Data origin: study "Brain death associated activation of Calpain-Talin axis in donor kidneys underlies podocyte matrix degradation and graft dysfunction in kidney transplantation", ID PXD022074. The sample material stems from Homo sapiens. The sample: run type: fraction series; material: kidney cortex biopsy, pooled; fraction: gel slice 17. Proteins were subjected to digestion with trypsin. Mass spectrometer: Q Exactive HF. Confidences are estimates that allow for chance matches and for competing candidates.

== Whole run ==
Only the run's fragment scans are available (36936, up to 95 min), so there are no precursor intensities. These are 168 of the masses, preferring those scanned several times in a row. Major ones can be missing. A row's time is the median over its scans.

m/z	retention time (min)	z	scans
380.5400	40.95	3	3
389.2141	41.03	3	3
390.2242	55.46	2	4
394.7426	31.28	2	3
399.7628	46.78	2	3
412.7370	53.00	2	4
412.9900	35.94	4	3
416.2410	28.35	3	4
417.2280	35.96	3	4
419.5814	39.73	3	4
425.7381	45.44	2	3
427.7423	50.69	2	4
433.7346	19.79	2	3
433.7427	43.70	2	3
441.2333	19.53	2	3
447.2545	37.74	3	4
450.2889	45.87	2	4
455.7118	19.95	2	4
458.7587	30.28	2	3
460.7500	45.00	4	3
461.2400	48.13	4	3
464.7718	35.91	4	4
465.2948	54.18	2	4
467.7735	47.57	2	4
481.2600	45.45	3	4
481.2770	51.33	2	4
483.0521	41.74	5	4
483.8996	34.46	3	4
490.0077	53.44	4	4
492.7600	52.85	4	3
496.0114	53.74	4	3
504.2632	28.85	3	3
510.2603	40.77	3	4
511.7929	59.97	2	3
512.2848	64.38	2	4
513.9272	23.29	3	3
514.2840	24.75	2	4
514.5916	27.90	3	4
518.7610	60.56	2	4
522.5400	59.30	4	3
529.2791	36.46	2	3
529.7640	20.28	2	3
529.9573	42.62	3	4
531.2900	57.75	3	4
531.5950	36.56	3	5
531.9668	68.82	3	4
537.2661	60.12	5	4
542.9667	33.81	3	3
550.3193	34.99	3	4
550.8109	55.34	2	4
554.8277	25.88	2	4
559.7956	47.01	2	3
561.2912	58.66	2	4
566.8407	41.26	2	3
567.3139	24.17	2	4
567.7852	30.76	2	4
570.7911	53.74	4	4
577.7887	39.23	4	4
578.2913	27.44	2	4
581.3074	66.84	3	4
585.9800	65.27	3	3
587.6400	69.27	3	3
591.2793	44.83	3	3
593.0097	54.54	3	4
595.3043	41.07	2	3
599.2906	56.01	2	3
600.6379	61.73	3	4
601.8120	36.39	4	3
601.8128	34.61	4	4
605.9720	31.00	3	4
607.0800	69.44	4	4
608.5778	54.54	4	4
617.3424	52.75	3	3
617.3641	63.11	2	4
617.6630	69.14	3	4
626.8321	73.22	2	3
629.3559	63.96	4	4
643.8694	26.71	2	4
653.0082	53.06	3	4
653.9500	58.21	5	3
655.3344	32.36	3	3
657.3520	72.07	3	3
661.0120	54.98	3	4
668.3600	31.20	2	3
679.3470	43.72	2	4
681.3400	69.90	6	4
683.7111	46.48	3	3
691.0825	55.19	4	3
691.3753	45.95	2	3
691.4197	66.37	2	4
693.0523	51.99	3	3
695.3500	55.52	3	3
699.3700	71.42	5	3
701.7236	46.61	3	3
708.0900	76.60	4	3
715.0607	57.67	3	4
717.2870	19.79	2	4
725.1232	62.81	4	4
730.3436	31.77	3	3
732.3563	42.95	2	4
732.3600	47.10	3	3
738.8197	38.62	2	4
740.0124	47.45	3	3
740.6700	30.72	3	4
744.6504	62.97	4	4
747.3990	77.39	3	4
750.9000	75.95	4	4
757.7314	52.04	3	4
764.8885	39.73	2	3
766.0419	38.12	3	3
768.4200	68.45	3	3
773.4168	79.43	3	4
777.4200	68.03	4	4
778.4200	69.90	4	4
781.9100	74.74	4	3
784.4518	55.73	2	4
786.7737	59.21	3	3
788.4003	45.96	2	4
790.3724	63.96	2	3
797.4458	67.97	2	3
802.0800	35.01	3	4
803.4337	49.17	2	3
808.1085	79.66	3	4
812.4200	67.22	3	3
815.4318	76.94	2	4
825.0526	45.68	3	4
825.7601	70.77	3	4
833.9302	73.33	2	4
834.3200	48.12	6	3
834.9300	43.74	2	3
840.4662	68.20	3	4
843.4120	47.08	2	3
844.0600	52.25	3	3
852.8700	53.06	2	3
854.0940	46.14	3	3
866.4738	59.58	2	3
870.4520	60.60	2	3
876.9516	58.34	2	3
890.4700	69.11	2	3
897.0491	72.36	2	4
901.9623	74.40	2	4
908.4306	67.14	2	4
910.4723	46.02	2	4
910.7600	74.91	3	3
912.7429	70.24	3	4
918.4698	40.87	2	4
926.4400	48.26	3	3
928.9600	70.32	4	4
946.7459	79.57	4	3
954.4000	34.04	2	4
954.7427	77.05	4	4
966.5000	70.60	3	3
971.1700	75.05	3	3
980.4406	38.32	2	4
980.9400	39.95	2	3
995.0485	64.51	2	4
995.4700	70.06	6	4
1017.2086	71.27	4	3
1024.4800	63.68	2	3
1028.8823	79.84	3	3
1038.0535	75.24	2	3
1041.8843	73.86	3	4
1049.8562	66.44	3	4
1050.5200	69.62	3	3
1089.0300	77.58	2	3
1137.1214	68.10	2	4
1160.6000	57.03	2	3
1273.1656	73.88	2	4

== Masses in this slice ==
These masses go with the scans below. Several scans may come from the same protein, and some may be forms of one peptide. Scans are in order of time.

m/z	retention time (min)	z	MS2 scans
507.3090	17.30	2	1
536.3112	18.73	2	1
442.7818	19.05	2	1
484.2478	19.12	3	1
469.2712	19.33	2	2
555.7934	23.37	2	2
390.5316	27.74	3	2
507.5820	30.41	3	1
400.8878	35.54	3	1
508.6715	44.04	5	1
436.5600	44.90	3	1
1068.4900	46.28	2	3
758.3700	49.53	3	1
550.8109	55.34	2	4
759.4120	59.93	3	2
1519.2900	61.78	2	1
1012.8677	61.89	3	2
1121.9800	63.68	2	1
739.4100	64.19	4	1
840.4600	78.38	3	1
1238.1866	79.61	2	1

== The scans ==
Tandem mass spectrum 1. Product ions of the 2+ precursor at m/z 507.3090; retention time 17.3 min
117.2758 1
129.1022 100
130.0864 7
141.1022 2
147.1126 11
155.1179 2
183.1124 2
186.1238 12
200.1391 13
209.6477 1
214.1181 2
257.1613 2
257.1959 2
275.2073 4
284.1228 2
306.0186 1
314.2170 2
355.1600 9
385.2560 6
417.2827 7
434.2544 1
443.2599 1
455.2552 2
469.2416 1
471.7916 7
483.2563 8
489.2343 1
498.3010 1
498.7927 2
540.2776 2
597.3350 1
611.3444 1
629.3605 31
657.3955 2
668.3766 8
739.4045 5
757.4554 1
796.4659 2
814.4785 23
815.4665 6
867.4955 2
Assignments: 147.11 (y1 +K), 275.21 (y2 +K), 417.28 (y4 +AA), 629.36 (y6 +PD), 757.46 (y7 +K), 814.48 (y8 +G), 471.79 (y9^2+ +K), 200.14 (b2 +AK), 257.16 (b3 +G), 385.26 (b4 +K), 597.34 (b6 +PD), 668.38 (b7 +A), 739.40 (b8 +A), 867.50 (b9 +K), 434.25 (b9^2+), 129.10 (y1-18), 130.09 (y1-17), 257.20 (y2-18), 611.34 (y6-18), 796.47 (y8-18), 183.11 (b2-17), 498.30 (prec-18^2+), 498.79 (prec-17^2+), 186.12 (int(KG)), 284.12 (int(PDA)), 314.22 (int(KGK)), 355.16 (int(PDAA)), 483.26 (int(PDAAK))
Suggested sequence: AKGKPDAAKK
Est. probability: 99%

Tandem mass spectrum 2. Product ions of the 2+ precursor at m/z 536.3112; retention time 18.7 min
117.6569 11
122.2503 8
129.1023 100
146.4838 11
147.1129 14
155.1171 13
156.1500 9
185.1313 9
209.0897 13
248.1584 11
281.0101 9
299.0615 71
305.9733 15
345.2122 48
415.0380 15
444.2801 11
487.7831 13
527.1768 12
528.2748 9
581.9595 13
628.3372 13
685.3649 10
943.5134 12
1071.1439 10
Assignments: 147.11 (y1 +K), 248.16 (y2 +T), 345.21 (y3 +P), 444.28 (y4 +V), 943.51 (y10), 628.34 (b7), 129.10 (y1-18)
Suggested sequence: KAAGKGDVPTK
Est. probability: 99%

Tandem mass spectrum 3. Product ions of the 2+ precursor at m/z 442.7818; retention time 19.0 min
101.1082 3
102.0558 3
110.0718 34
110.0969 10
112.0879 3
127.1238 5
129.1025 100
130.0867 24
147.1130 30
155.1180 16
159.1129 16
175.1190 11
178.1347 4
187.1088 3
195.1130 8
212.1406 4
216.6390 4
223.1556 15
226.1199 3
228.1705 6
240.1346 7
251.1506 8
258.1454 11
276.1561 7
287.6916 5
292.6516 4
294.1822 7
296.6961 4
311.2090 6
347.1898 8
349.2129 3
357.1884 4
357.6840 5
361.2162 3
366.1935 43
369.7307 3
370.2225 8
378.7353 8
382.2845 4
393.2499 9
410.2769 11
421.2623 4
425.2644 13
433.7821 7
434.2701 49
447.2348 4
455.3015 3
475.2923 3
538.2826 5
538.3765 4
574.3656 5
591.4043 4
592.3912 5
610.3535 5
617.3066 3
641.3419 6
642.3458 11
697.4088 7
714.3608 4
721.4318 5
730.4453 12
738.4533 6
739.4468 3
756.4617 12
Assignments: 147.11 (y1 +K), 276.16 (y2 +E), 347.19 (y3 +A), 475.29 (y4 +K), 574.37 (y5 +V), 730.45 (y7 +GV), 155.12 (b1 +[Delta:H(2)C(2)]-K), 212.14 (b2 +G), 311.21 (b3 +V), 410.28 (b4 +V), 538.38 (b5 +K), 738.45 (b7 +AE), 369.73 (b7^2+), 129.10 (y1-18), 130.09 (y1-17), 258.15 (y2-18), 195.11 (b2-17), 294.18 (b3-17), 393.25 (b4-17), 591.40 (b6-18), 592.39 (b6-17), 296.70 (b6-17^2+), 721.43 (b7-17), 361.22 (b7-17^2+), 127.12 (a1), 382.28 (a4), 433.78 (prec-18^2+), 434.27 (prec-17^2+), 101.11 (K immonium), 102.06 (E immonium)
Suggested sequence: [Delta:H(2)C(2)]-KGVVKAEK
Est. probability: 90%

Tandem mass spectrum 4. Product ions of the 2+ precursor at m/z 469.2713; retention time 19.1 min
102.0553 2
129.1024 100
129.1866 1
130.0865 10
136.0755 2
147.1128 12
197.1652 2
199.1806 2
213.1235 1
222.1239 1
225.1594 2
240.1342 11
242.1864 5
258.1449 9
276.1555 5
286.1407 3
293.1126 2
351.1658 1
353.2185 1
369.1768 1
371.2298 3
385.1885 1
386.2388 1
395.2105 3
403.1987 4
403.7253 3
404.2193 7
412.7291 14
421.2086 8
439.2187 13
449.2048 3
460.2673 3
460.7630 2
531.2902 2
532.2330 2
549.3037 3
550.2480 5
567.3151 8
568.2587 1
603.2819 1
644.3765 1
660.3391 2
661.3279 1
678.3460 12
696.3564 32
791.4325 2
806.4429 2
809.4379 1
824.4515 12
Assignments: 147.11 (y1 +K), 276.16 (y2 +E), 439.22 (y3 +Y), 567.32 (y4 +K), 696.36 (y5 +E), 824.45 (y6 +K), 412.73 (y6^2+), 242.19 (b2 +LK), 371.23 (b3 +E), 791.43 (b6 +KYE), 129.10 (y1-18), 130.09 (y1-17), 258.14 (y2-18), 421.21 (y3-18), 549.30 (y4-18), 678.35 (y5-18), 806.44 (y6-18), 403.73 (y6-18^2+), 404.22 (y6-17^2+), 225.16 (b2-17), 353.22 (b3-18), 644.38 (b5-18), 460.27 (prec-18^2+), 460.76 (prec-17^2+), 293.11 (int(YE)), 386.24 (int(KEK)), 550.25 (int(EKYE)), 102.06 (E immonium), 136.08 (Y immonium)
Suggested sequence: LKEKYEK
Est. probability: 99%

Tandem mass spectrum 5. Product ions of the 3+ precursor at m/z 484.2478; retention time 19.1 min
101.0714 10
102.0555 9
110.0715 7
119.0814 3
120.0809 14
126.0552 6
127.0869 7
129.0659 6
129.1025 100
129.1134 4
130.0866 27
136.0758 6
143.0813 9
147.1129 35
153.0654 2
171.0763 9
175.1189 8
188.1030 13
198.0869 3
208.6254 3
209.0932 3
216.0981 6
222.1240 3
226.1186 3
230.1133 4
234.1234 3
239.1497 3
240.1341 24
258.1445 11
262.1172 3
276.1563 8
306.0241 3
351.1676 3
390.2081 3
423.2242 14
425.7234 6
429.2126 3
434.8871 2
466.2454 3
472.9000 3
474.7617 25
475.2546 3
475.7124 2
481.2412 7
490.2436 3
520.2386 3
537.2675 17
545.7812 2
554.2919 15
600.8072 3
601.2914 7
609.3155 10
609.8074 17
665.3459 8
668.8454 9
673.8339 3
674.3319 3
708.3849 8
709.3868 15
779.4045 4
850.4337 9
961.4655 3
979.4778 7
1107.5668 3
Assignments: 147.11 (y1 +K), 276.16 (y2 +E), 423.22 (y3 +F), 537.27 (y4 +N), 779.40 (y6 +NK), 390.21 (y6^2+), 850.43 (y7 +A), 425.72 (y7^2+), 979.48 (y8 +E), 490.24 (y8^2+), 1107.57 (y9 +K), 554.29 (y9^2+), 668.85 (y11^2+ +TQ), 216.10 (b2 +NT), 601.29 (b5 +QKE), 129.10 (y1-18), 130.09 (y1-17), 258.14 (y2-18), 520.24 (y4-17), 961.47 (y8-18), 481.24 (y8-18^2+), 545.78 (y9-17^2+), 609.32 (y10-18^2+), 609.81 (y10-17^2+), 198.09 (b2-18), 188.10 (a2), 230.11 (int(TQ)), 234.12 (int(NF-28)), 262.12 (int(NF)), 101.07 (Q immonium), 102.06 (E immonium), 120.08 (F immonium)
Suggested sequence: NTQKEANKNFEK
Est. probability: 99%

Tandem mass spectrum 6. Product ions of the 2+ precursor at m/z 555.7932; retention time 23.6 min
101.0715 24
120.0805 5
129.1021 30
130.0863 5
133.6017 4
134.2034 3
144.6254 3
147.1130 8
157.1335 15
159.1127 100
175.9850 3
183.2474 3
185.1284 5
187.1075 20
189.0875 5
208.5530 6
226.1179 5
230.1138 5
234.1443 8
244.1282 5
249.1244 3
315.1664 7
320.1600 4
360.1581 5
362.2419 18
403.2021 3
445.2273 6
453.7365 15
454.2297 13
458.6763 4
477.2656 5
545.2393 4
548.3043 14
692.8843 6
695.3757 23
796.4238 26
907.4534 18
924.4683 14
Assignments: 147.11 (y1 +K), 234.14 (y2 +S), 362.24 (y3 +K), 477.27 (y4 +D), 548.30 (y5 +A), 695.38 (y6 +F), 796.42 (y7 +T), 924.47 (y8 +Q), 187.11 (b2 +SV), 315.17 (b3 +Q), 129.10 (y1-18), 130.09 (y1-17), 907.45 (y8-17), 453.74 (y8-18^2+), 454.23 (y8-17^2+), 159.11 (a2), 230.11 (int(QT)), 244.13 (int(DK)), 249.12 (int(TF)), 320.16 (int(TFA)), 101.07 (Q immonium), 120.08 (F immonium)
Suggested sequence: SVQTFADKSK
Est. probability: 99%

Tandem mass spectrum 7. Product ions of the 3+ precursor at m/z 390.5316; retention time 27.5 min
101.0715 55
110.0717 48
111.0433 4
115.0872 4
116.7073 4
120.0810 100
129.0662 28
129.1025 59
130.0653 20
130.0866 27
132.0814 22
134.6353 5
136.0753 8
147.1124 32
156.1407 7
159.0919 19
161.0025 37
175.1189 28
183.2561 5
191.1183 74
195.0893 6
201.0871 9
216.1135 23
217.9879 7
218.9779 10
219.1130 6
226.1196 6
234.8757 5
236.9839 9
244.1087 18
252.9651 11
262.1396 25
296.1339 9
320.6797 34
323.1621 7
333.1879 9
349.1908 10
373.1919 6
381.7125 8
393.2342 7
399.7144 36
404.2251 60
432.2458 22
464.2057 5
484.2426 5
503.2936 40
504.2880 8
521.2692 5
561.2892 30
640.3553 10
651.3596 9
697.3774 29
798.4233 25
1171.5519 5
Assignments: 175.12 (y1 +R), 333.19 (y3 +GT), 404.23 (y4 +A), 503.29 (y5 +V), 640.36 (y6 +H), 320.68 (y6^2+), 697.38 (y7 +G), 349.19 (y7^2+), 798.42 (y8 +T), 399.71 (y8^2+), 521.27 (y10^2+ +GW), 129.07 (b2 +GA), 484.24 (y9-17^2+), 101.07 (a2), 195.09 (int(GH)), 216.11 (int(GW-28)), 244.11 (int(GW)), 296.13 (int(TGH)), 110.07 (H immonium), 159.09 (W immonium)
Suggested sequence: GAGWTGHVAGTR
Est. probability: 99%

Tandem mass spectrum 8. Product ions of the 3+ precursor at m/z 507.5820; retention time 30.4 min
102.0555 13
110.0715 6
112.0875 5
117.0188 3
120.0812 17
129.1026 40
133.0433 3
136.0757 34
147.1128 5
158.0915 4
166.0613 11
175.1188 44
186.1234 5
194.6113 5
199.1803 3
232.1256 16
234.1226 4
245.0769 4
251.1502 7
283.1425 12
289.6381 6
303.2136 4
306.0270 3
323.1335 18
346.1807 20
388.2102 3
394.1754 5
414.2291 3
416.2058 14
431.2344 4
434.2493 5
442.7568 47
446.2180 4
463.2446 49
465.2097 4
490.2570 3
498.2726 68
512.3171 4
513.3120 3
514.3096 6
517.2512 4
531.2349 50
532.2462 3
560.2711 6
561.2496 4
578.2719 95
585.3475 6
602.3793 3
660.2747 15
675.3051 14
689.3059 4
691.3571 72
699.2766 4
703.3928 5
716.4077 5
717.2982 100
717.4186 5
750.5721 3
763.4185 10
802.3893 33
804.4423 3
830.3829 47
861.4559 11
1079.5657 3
Assignments: 175.12 (y1 +R), 303.21 (y2 +K), 463.24 (y3 +C[Carbamidomethyl]), 232.13 (y3^2+), 578.27 (y4 +D), 289.64 (y4^2+), 691.36 (y5 +L), 346.18 (y5^2+), 804.44 (y6 +L), 861.46 (y7 +G), 431.23 (y7^2+), 416.21 (b3 +RC[Carbamidomethyl]V), 531.23 (b4 +D), 660.27 (b5 +E), 717.30 (b6 +G), 830.38 (b7 +L), 158.09 (y1-17), 446.22 (y3-17), 561.25 (y4-17), 388.21 (a3), 689.31 (a6), 802.39 (a7), 245.08 (int(DE)), 102.06 (E immonium), 112.09 (R-17 immonium), 133.04 (C(cam) immonium)
Suggested sequence: RC[Carbamidomethyl]VDEGLLDC[Carbamidomethyl]KR
Est. probability: 99%

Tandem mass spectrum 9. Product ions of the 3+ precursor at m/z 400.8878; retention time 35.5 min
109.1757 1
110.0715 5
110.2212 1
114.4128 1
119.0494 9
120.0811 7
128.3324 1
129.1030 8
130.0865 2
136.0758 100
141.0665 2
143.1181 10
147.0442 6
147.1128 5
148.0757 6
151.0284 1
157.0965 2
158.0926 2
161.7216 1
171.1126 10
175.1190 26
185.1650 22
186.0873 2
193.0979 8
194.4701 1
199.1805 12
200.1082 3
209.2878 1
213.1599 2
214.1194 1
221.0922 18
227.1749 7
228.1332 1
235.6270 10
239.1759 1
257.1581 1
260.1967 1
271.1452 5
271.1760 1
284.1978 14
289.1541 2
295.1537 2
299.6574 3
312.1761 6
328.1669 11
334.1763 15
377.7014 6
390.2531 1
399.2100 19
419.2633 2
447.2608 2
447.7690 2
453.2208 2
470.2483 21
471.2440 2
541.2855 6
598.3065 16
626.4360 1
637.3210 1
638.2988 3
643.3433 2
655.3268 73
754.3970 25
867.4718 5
Assignments: 175.12 (y1 +R), 312.18 (y2 +H), 399.21 (y3 +S), 200.11 (y3^2+), 470.25 (y4 +A), 235.63 (y4^2+), 541.29 (y5 +A), 271.15 (y5^2+), 598.31 (y6 +G), 299.66 (y6^2+), 655.33 (y7 +G), 328.17 (y7^2+), 754.40 (y8 +V), 377.70 (y8^2+), 867.47 (y9 +L), 221.09 (b2 +YG), 334.18 (b3 +L), 447.26 (b4 +L), 158.09 (y1-17), 295.15 (y2-17), 453.22 (y4-17), 637.32 (y7-18), 638.30 (y7-17), 193.10 (a2), 419.26 (a4), 129.10 (int(VG-28)), 143.12 (int(GL-28)), 157.10 (int(VG)), 171.11 (int(GL)), 185.17 (int(LV-28)), 186.09 (int(GGA)), 199.18 (int(LL-28)), 213.16 (int(LV)), 214.12 (int(VGG)), 227.17 (int(LL)), 284.20 (int(GLL)), 110.07 (H immonium), 136.08 (Y immonium)
Suggested sequence: YGLLVGGAASHR
Est. probability: 99%

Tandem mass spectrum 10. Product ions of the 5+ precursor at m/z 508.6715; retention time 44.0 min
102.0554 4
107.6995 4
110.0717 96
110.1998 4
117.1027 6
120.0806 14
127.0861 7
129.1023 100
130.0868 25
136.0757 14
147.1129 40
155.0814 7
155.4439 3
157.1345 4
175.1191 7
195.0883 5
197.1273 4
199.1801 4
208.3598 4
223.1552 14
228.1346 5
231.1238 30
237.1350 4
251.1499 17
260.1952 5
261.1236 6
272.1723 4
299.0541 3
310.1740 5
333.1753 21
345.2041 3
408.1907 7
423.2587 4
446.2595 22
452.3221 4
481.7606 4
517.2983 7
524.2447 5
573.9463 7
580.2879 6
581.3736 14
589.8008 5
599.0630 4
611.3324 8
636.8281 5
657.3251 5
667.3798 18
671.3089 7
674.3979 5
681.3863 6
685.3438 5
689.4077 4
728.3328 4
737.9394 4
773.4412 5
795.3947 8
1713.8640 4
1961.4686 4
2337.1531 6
Assignments: 147.11 (y1 +K), 333.18 (y3 +GE), 446.26 (y4 +L), 517.30 (y5 +A), 481.76 (y9^2+), 589.80 (y11^2+ +TD), 689.41 (b7), 345.20 (b7^2+), 129.10 (y1-18), 130.09 (y1-17), 251.15 (b5-18^2+), 102.06 (E immonium), 110.07 (H immonium)
Suggested sequence: KHGPVGLLHVDAHTDTTDKALGEK
Est. probability: 90%

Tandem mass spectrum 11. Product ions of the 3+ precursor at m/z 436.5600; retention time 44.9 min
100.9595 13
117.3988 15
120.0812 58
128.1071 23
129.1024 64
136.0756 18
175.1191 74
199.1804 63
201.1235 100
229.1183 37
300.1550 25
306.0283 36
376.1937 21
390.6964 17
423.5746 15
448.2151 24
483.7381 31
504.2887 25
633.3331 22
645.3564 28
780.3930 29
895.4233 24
Assignments: 175.12 (y1 +R), 376.19 (y3 +NS), 504.29 (y4 +K), 633.33 (y5 +E), 780.39 (y6 +F), 390.70 (y6^2+), 895.42 (y7 +D), 448.22 (y7^2+), 483.74 (y8^2+ +A), 229.12 (b2 +ID), 201.12 (a2), 300.16 (int(DLA)), 120.08 (F immonium)
Suggested sequence: IDLADFEKNSR
Est. probability: 99%

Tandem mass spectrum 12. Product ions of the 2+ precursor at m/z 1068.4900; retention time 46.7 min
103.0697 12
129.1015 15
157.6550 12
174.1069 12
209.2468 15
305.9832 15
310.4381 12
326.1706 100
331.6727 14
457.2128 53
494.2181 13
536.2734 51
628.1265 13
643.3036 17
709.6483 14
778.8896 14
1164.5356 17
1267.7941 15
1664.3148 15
Assignments: 536.27 (y4), 1164.54 (y10), 326.17 (b3 +[Delta:H(2)C(2)]-LGE), 457.21 (b4 +M), 643.30 (b5 +W), 129.10 (y1-18)
Suggested sequence: [Delta:H(2)C(2)]-LGEMWNNTAADDKQPYEK
Est. probability: 40%

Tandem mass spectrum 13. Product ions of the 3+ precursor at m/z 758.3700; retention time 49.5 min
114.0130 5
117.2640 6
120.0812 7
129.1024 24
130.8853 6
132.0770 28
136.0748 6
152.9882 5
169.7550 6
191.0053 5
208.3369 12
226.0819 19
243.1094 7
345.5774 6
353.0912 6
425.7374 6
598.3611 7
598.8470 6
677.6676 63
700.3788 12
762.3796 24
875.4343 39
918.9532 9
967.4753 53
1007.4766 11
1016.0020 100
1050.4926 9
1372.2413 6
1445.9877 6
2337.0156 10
Assignments: 1050.49 (y9), 762.38 (y13^2+), 967.48 (y17^2+), 1016.00 (y18^2+ +P), 677.67 (y18^3+), 243.11 (b2 +NQ), 875.43 (b16^2+), 918.95 (b17^2+ +S), 1007.48 (y18-17^2+), 226.08 (b2-17), 700.38 (int(PEFVAR)), 120.08 (F immonium)
Suggested sequence: NQPPSPEFVARPVGVC[Propionamide]SMMR
Est. probability: 35%

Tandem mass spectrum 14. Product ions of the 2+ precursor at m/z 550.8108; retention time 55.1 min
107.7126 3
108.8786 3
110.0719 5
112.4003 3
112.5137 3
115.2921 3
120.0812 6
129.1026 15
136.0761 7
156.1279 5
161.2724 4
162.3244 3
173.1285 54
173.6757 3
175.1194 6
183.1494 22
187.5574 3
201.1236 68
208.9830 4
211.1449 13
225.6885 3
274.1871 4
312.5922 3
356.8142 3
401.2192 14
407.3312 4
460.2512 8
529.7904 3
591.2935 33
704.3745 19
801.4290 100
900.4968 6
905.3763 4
Assignments: 175.12 (y1 +R), 274.19 (y2 +V), 460.25 (y4 +GE), 591.29 (y5 +M), 704.37 (y6 +L), 801.43 (y7 +P), 401.22 (y7^2+), 900.50 (y8 +V), 201.12 (b2 +SL), 173.13 (a2), 183.15 (int(PL-28)), 211.14 (int(PL))
Suggested sequence: SLVPLMGEVR
Est. probability: 99%

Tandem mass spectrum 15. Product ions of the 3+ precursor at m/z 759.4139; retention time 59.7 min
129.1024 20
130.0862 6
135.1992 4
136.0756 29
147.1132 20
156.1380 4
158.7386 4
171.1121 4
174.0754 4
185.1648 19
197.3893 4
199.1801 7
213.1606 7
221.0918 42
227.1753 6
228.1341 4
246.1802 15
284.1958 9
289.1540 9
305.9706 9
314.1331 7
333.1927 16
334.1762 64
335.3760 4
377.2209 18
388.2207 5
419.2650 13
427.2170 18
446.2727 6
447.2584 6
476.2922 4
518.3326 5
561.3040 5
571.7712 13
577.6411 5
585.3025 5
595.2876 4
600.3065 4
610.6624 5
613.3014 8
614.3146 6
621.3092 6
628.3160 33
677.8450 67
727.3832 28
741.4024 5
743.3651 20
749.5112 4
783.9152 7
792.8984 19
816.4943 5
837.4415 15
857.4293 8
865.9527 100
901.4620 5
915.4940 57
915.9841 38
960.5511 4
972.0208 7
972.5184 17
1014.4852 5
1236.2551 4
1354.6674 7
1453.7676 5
Relative to scan 9, the neutral mass is about 1075.58 Da heavier. Recurring here: that scan's b2, b3 and b4. Moved by the same mass, divided by the ion's charge: scan 9's y6^2+ to 837.44 (y16^2+ here), y7^2+ to 865.95 (y17^2+ here), y8^2+ to 915.49 (y18^2+ here).
Assignments: 147.11 (y1 +K), 246.18 (y2 +V), 377.22 (y3 +M), 476.29 (y4 +V), 816.49 (y8), 837.44 (y16^2+), 865.95 (y17^2+ +G), 915.49 (y18^2+ +V), 972.02 (y19^2+ +L), 221.09 (b2 +YG), 334.18 (b3 +L), 447.26 (b4 +L), 129.10 (y1-18), 130.09 (y1-17), 857.43 (y17-17^2+), 419.27 (a4), 171.11 (int(GL)), 185.16 (int(LV-28)), 199.18 (int(LL-28)), 213.16 (int(LV)), 227.18 (int(LL)), 228.13 (int(LGG)), 284.20 (int(GLL)), 136.08 (Y immonium)
Suggested sequence: YGLLVGGAASHRYDLGGLVMVK
Est. probability: 90%

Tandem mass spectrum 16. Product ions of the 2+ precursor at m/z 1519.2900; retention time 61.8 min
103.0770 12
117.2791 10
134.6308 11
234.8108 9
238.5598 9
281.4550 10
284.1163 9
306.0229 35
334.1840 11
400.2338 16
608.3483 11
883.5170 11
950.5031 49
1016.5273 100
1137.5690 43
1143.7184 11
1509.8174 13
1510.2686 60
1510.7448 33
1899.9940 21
Assignments: 400.23 (y4), 1016.53 (y10), 1899.99 (y19), 950.50 (y19^2+), 1137.57 (b11), 608.35 (b6-18), 1510.27 (prec-17^2+)
Suggested sequence: LPVQTSPEGLDAAFIGVPLDTGTSNRPGAR selected as M+1
Est. probability: 60%

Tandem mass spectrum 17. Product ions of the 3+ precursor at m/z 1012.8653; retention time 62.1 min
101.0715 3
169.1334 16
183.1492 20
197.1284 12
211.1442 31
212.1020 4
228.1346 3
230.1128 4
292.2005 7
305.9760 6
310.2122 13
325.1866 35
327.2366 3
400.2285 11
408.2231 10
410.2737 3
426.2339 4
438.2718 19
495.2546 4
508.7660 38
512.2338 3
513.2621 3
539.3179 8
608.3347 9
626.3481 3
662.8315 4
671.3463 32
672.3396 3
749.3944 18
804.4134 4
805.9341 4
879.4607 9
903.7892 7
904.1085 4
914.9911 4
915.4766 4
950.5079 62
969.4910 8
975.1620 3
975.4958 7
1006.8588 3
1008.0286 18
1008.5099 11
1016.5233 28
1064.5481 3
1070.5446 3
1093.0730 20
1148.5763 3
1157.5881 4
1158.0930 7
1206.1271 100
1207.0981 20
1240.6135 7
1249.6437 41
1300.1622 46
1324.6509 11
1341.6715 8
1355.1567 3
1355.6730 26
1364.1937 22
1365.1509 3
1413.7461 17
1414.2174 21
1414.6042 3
Assignments: 400.23 (y4), 915.48 (y9), 1016.52 (y10 +T), 508.77 (y10^2+), 1341.67 (y13 +PLD), 671.35 (y13^2+), 749.39 (y15^2+ +GV), 805.93 (y16^2+ +I), 879.46 (y17^2+ +F), 914.99 (y18^2+ +A), 950.51 (y19^2+ +A), 1008.03 (y20^2+ +D), 1064.55 (y21^2+ +L), 1093.07 (y22^2+ +G), 1157.59 (y23^2+ +E), 1206.13 (y24^2+ +P), 1249.64 (y25^2+ +S), 1300.16 (y26^2+ +T), 1364.19 (y27^2+ +Q), 1413.75 (y28^2+ +V), 211.14 (b2 +LP), 310.21 (b3 +V), 438.27 (b4 +Q), 539.32 (b5 +T), 626.35 (b6 +S), 1324.65 (y13-17), 662.83 (y13-17^2+), 1148.58 (y23-18^2+), 1240.61 (y25-18^2+), 1355.67 (y27-17^2+), 292.20 (b3-18), 608.33 (b6-18), 183.15 (a2), 410.27 (a4), 1006.86 (prec-18^3+), 169.13 (int(PV-28)), 197.13 (int(PV)), 212.10 (int(QT-18)), 228.13 (int(VQ)), 230.11 (int(QT)), 325.19 (int(PVQ)), 426.23 (int(PVQT)), 512.23 (int(PEGLD)), 101.07 (Q immonium), 1158.09 (y23^2+ 13C)
Suggested sequence: LPVQTSPEGLDAAFIGVPLDTGTSNRPGAR
Est. probability: 99%

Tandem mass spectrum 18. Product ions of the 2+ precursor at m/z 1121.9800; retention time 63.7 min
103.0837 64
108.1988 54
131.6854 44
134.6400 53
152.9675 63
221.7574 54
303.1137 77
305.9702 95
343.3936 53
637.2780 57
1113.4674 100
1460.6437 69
Assignments: 637.28 (y5), 1113.47 (y9), 1460.64 (y12 +SFL), 303.11 (b3 +NGM)
Suggested sequence: NGMNMSFSFLNYAQSSQC[Carbamidomethyl]R selected as M+1
Est. probability: 55%

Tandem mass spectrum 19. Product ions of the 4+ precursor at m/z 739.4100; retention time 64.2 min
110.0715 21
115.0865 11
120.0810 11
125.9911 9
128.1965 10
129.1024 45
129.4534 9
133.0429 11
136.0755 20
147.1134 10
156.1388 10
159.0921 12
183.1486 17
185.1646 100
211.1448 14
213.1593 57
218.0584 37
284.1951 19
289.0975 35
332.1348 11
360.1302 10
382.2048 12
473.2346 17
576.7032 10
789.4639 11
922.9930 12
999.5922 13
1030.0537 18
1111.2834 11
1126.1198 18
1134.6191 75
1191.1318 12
Assignments: 147.11 (y1 +K), 789.46 (y7), 999.59 (y9 +PI), 1134.62 (y21^2+), 213.16 (b2 +IV), 284.20 (b3 +A), 129.10 (y1-18), 1126.12 (y21-17^2+), 185.16 (a2), 183.15 (int(IP-28)), 211.14 (int(IP)), 218.06 (int(GC[Carbamidomethyl])), 289.10 (int(AGC[Carbamidomethyl])), 360.13 (int(AAGC[Carbamidomethyl])), 110.07 (H immonium), 133.04 (C(cam) immonium), 136.08 (Y immonium)
Suggested sequence: IVAAGC[Carbamidomethyl]IPLTLGGDHTITYPILQAMAKK selected as M+2
Est. probability: 60%

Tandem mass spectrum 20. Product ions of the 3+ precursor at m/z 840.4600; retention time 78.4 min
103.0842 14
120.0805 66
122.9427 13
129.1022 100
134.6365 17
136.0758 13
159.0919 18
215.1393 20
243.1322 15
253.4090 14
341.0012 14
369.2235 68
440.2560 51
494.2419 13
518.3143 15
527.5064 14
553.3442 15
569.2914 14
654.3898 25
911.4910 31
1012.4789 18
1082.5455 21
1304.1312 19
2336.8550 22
Assignments: 369.22 (y3 +PPR), 440.26 (y4 +A), 553.34 (y5 +L), 654.39 (y6 +T), 911.49 (y8 +EQ), 243.13 (b2 +EL), 569.29 (b5-18), 215.14 (a2), 120.08 (F immonium)
Suggested sequence: ELKTDFIKIEEFLEQTLAPPR selected as M+2
Est. probability: 90%

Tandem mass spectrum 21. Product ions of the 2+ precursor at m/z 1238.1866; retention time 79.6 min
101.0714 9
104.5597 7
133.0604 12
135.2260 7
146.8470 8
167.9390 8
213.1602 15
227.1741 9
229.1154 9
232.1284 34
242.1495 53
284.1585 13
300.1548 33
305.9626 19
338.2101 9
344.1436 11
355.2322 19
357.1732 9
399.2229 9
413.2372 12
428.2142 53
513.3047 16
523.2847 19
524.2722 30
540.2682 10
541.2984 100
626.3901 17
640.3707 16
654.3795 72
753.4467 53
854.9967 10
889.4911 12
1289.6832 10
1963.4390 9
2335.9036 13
Assignments: 133.06 (y1 +N), 232.13 (y2 +V), 889.49 (y8), 300.15 (b3 +ADI), 428.21 (b4 +Q), 541.30 (b5 +L), 654.38 (b6 +L), 753.45 (b7 +V), 523.28 (b5-18), 524.27 (b5-17), 513.30 (a5), 213.16 (int(LV)), 227.17 (int(LL)), 229.12 (int(DI)), 242.15 (int(IQ)), 344.14 (int(IDD)), 355.23 (int(IQL)), 357.17 (int(DIQ)), 101.07 (Q immonium)
Suggested sequence: ADIQLLVYTIDDLIDKLSTIVN
Est. probability: 90%

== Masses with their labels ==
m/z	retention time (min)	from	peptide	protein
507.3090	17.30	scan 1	AKGKPDAAKK	HMGB1
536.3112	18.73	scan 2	KAAGKGDVPTK	RPL7A
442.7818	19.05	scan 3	[Delta:H(2)C(2)]-KGVVKAEK	HMGB1 (or a close relative)
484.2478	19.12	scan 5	NTQKEANKNFEK	CLIC2
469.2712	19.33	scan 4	LKEKYEK	HMGB1 (or a close relative)
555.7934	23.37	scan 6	SVQTFADKSK	CAPZB
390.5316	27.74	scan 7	GAGWTGHVAGTR	QPRT
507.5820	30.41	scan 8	RC[Carbamidomethyl]VDEGLLDC[Carbamidomethyl]KR	AGMAT
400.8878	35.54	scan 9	YGLLVGGAASHR	QPRT
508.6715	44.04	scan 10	KHGPVGLLHVDAHTDTTDKALGEK	AGMAT
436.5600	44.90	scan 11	IDLADFEKNSR	FGL1
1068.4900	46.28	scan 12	[Delta:H(2)C(2)]-LGEMWNNTAADDKQPYEK (only a guess)	HMGB1, if the peptide is right
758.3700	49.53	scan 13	NQPPSPEFVARPVGVC[Propionamide]SMMR (only a guess)	AGMAT, if the peptide is right
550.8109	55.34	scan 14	SLVPLMGEVR	AGMAT
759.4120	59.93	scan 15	YGLLVGGAASHRYDLGGLVMVK	QPRT
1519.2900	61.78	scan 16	LPVQTSPEGLDAAFIGVPLDTGTSNRPGAR selected as M+1 (uncertain)	AGMAT, if the peptide is right
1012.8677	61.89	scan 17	LPVQTSPEGLDAAFIGVPLDTGTSNRPGAR	AGMAT
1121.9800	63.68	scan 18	NGMNMSFSFLNYAQSSQC[Carbamidomethyl]R selected as M+1 (uncertain)	MEMO1, if the peptide is right
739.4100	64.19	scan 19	IVAAGC[Carbamidomethyl]IPLTLGGDHTITYPILQAMAKK selected as M+2 (uncertain)	AGMAT, if the peptide is right
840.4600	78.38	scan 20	ELKTDFIKIEEFLEQTLAPPR selected as M+2	CLIC2
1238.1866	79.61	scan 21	ADIQLLVYTIDDLIDKLSTIVN	ABHD10

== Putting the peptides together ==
- Scans 1, 3 and 4: 3 peptides of High mobility group protein B1 (HMGB1, P09429). These scans cover residues 151-157 and 164-180 of its 215 residues. 2 of the peptides could also come from a close relative. Scan 12 may belong here too.
- Scans 5 and 20: 2 peptides of Chloride intracellular channel protein 2 (CLIC2, O15247). These scans cover residues 78-98 and 126-137 of its 247 residues.
- Scans 7, 9 and 15: 3 peptides of Nicotinate-nucleotide pyrophosphorylase [carboxylating] (QPRT, Q15274). These scans cover residues 127-138 and 150-171 of its 297 residues.
- Scans 8, 10, 14 and 17: 4 peptides of Guanidino acid hydrolase, mitochondrial (AGMAT, Q9BSE5). These scans cover residues 62-91, 175-198, 207-218 and 254-263 of its 352 residues. Scans 13, 16 and 19 may belong here too.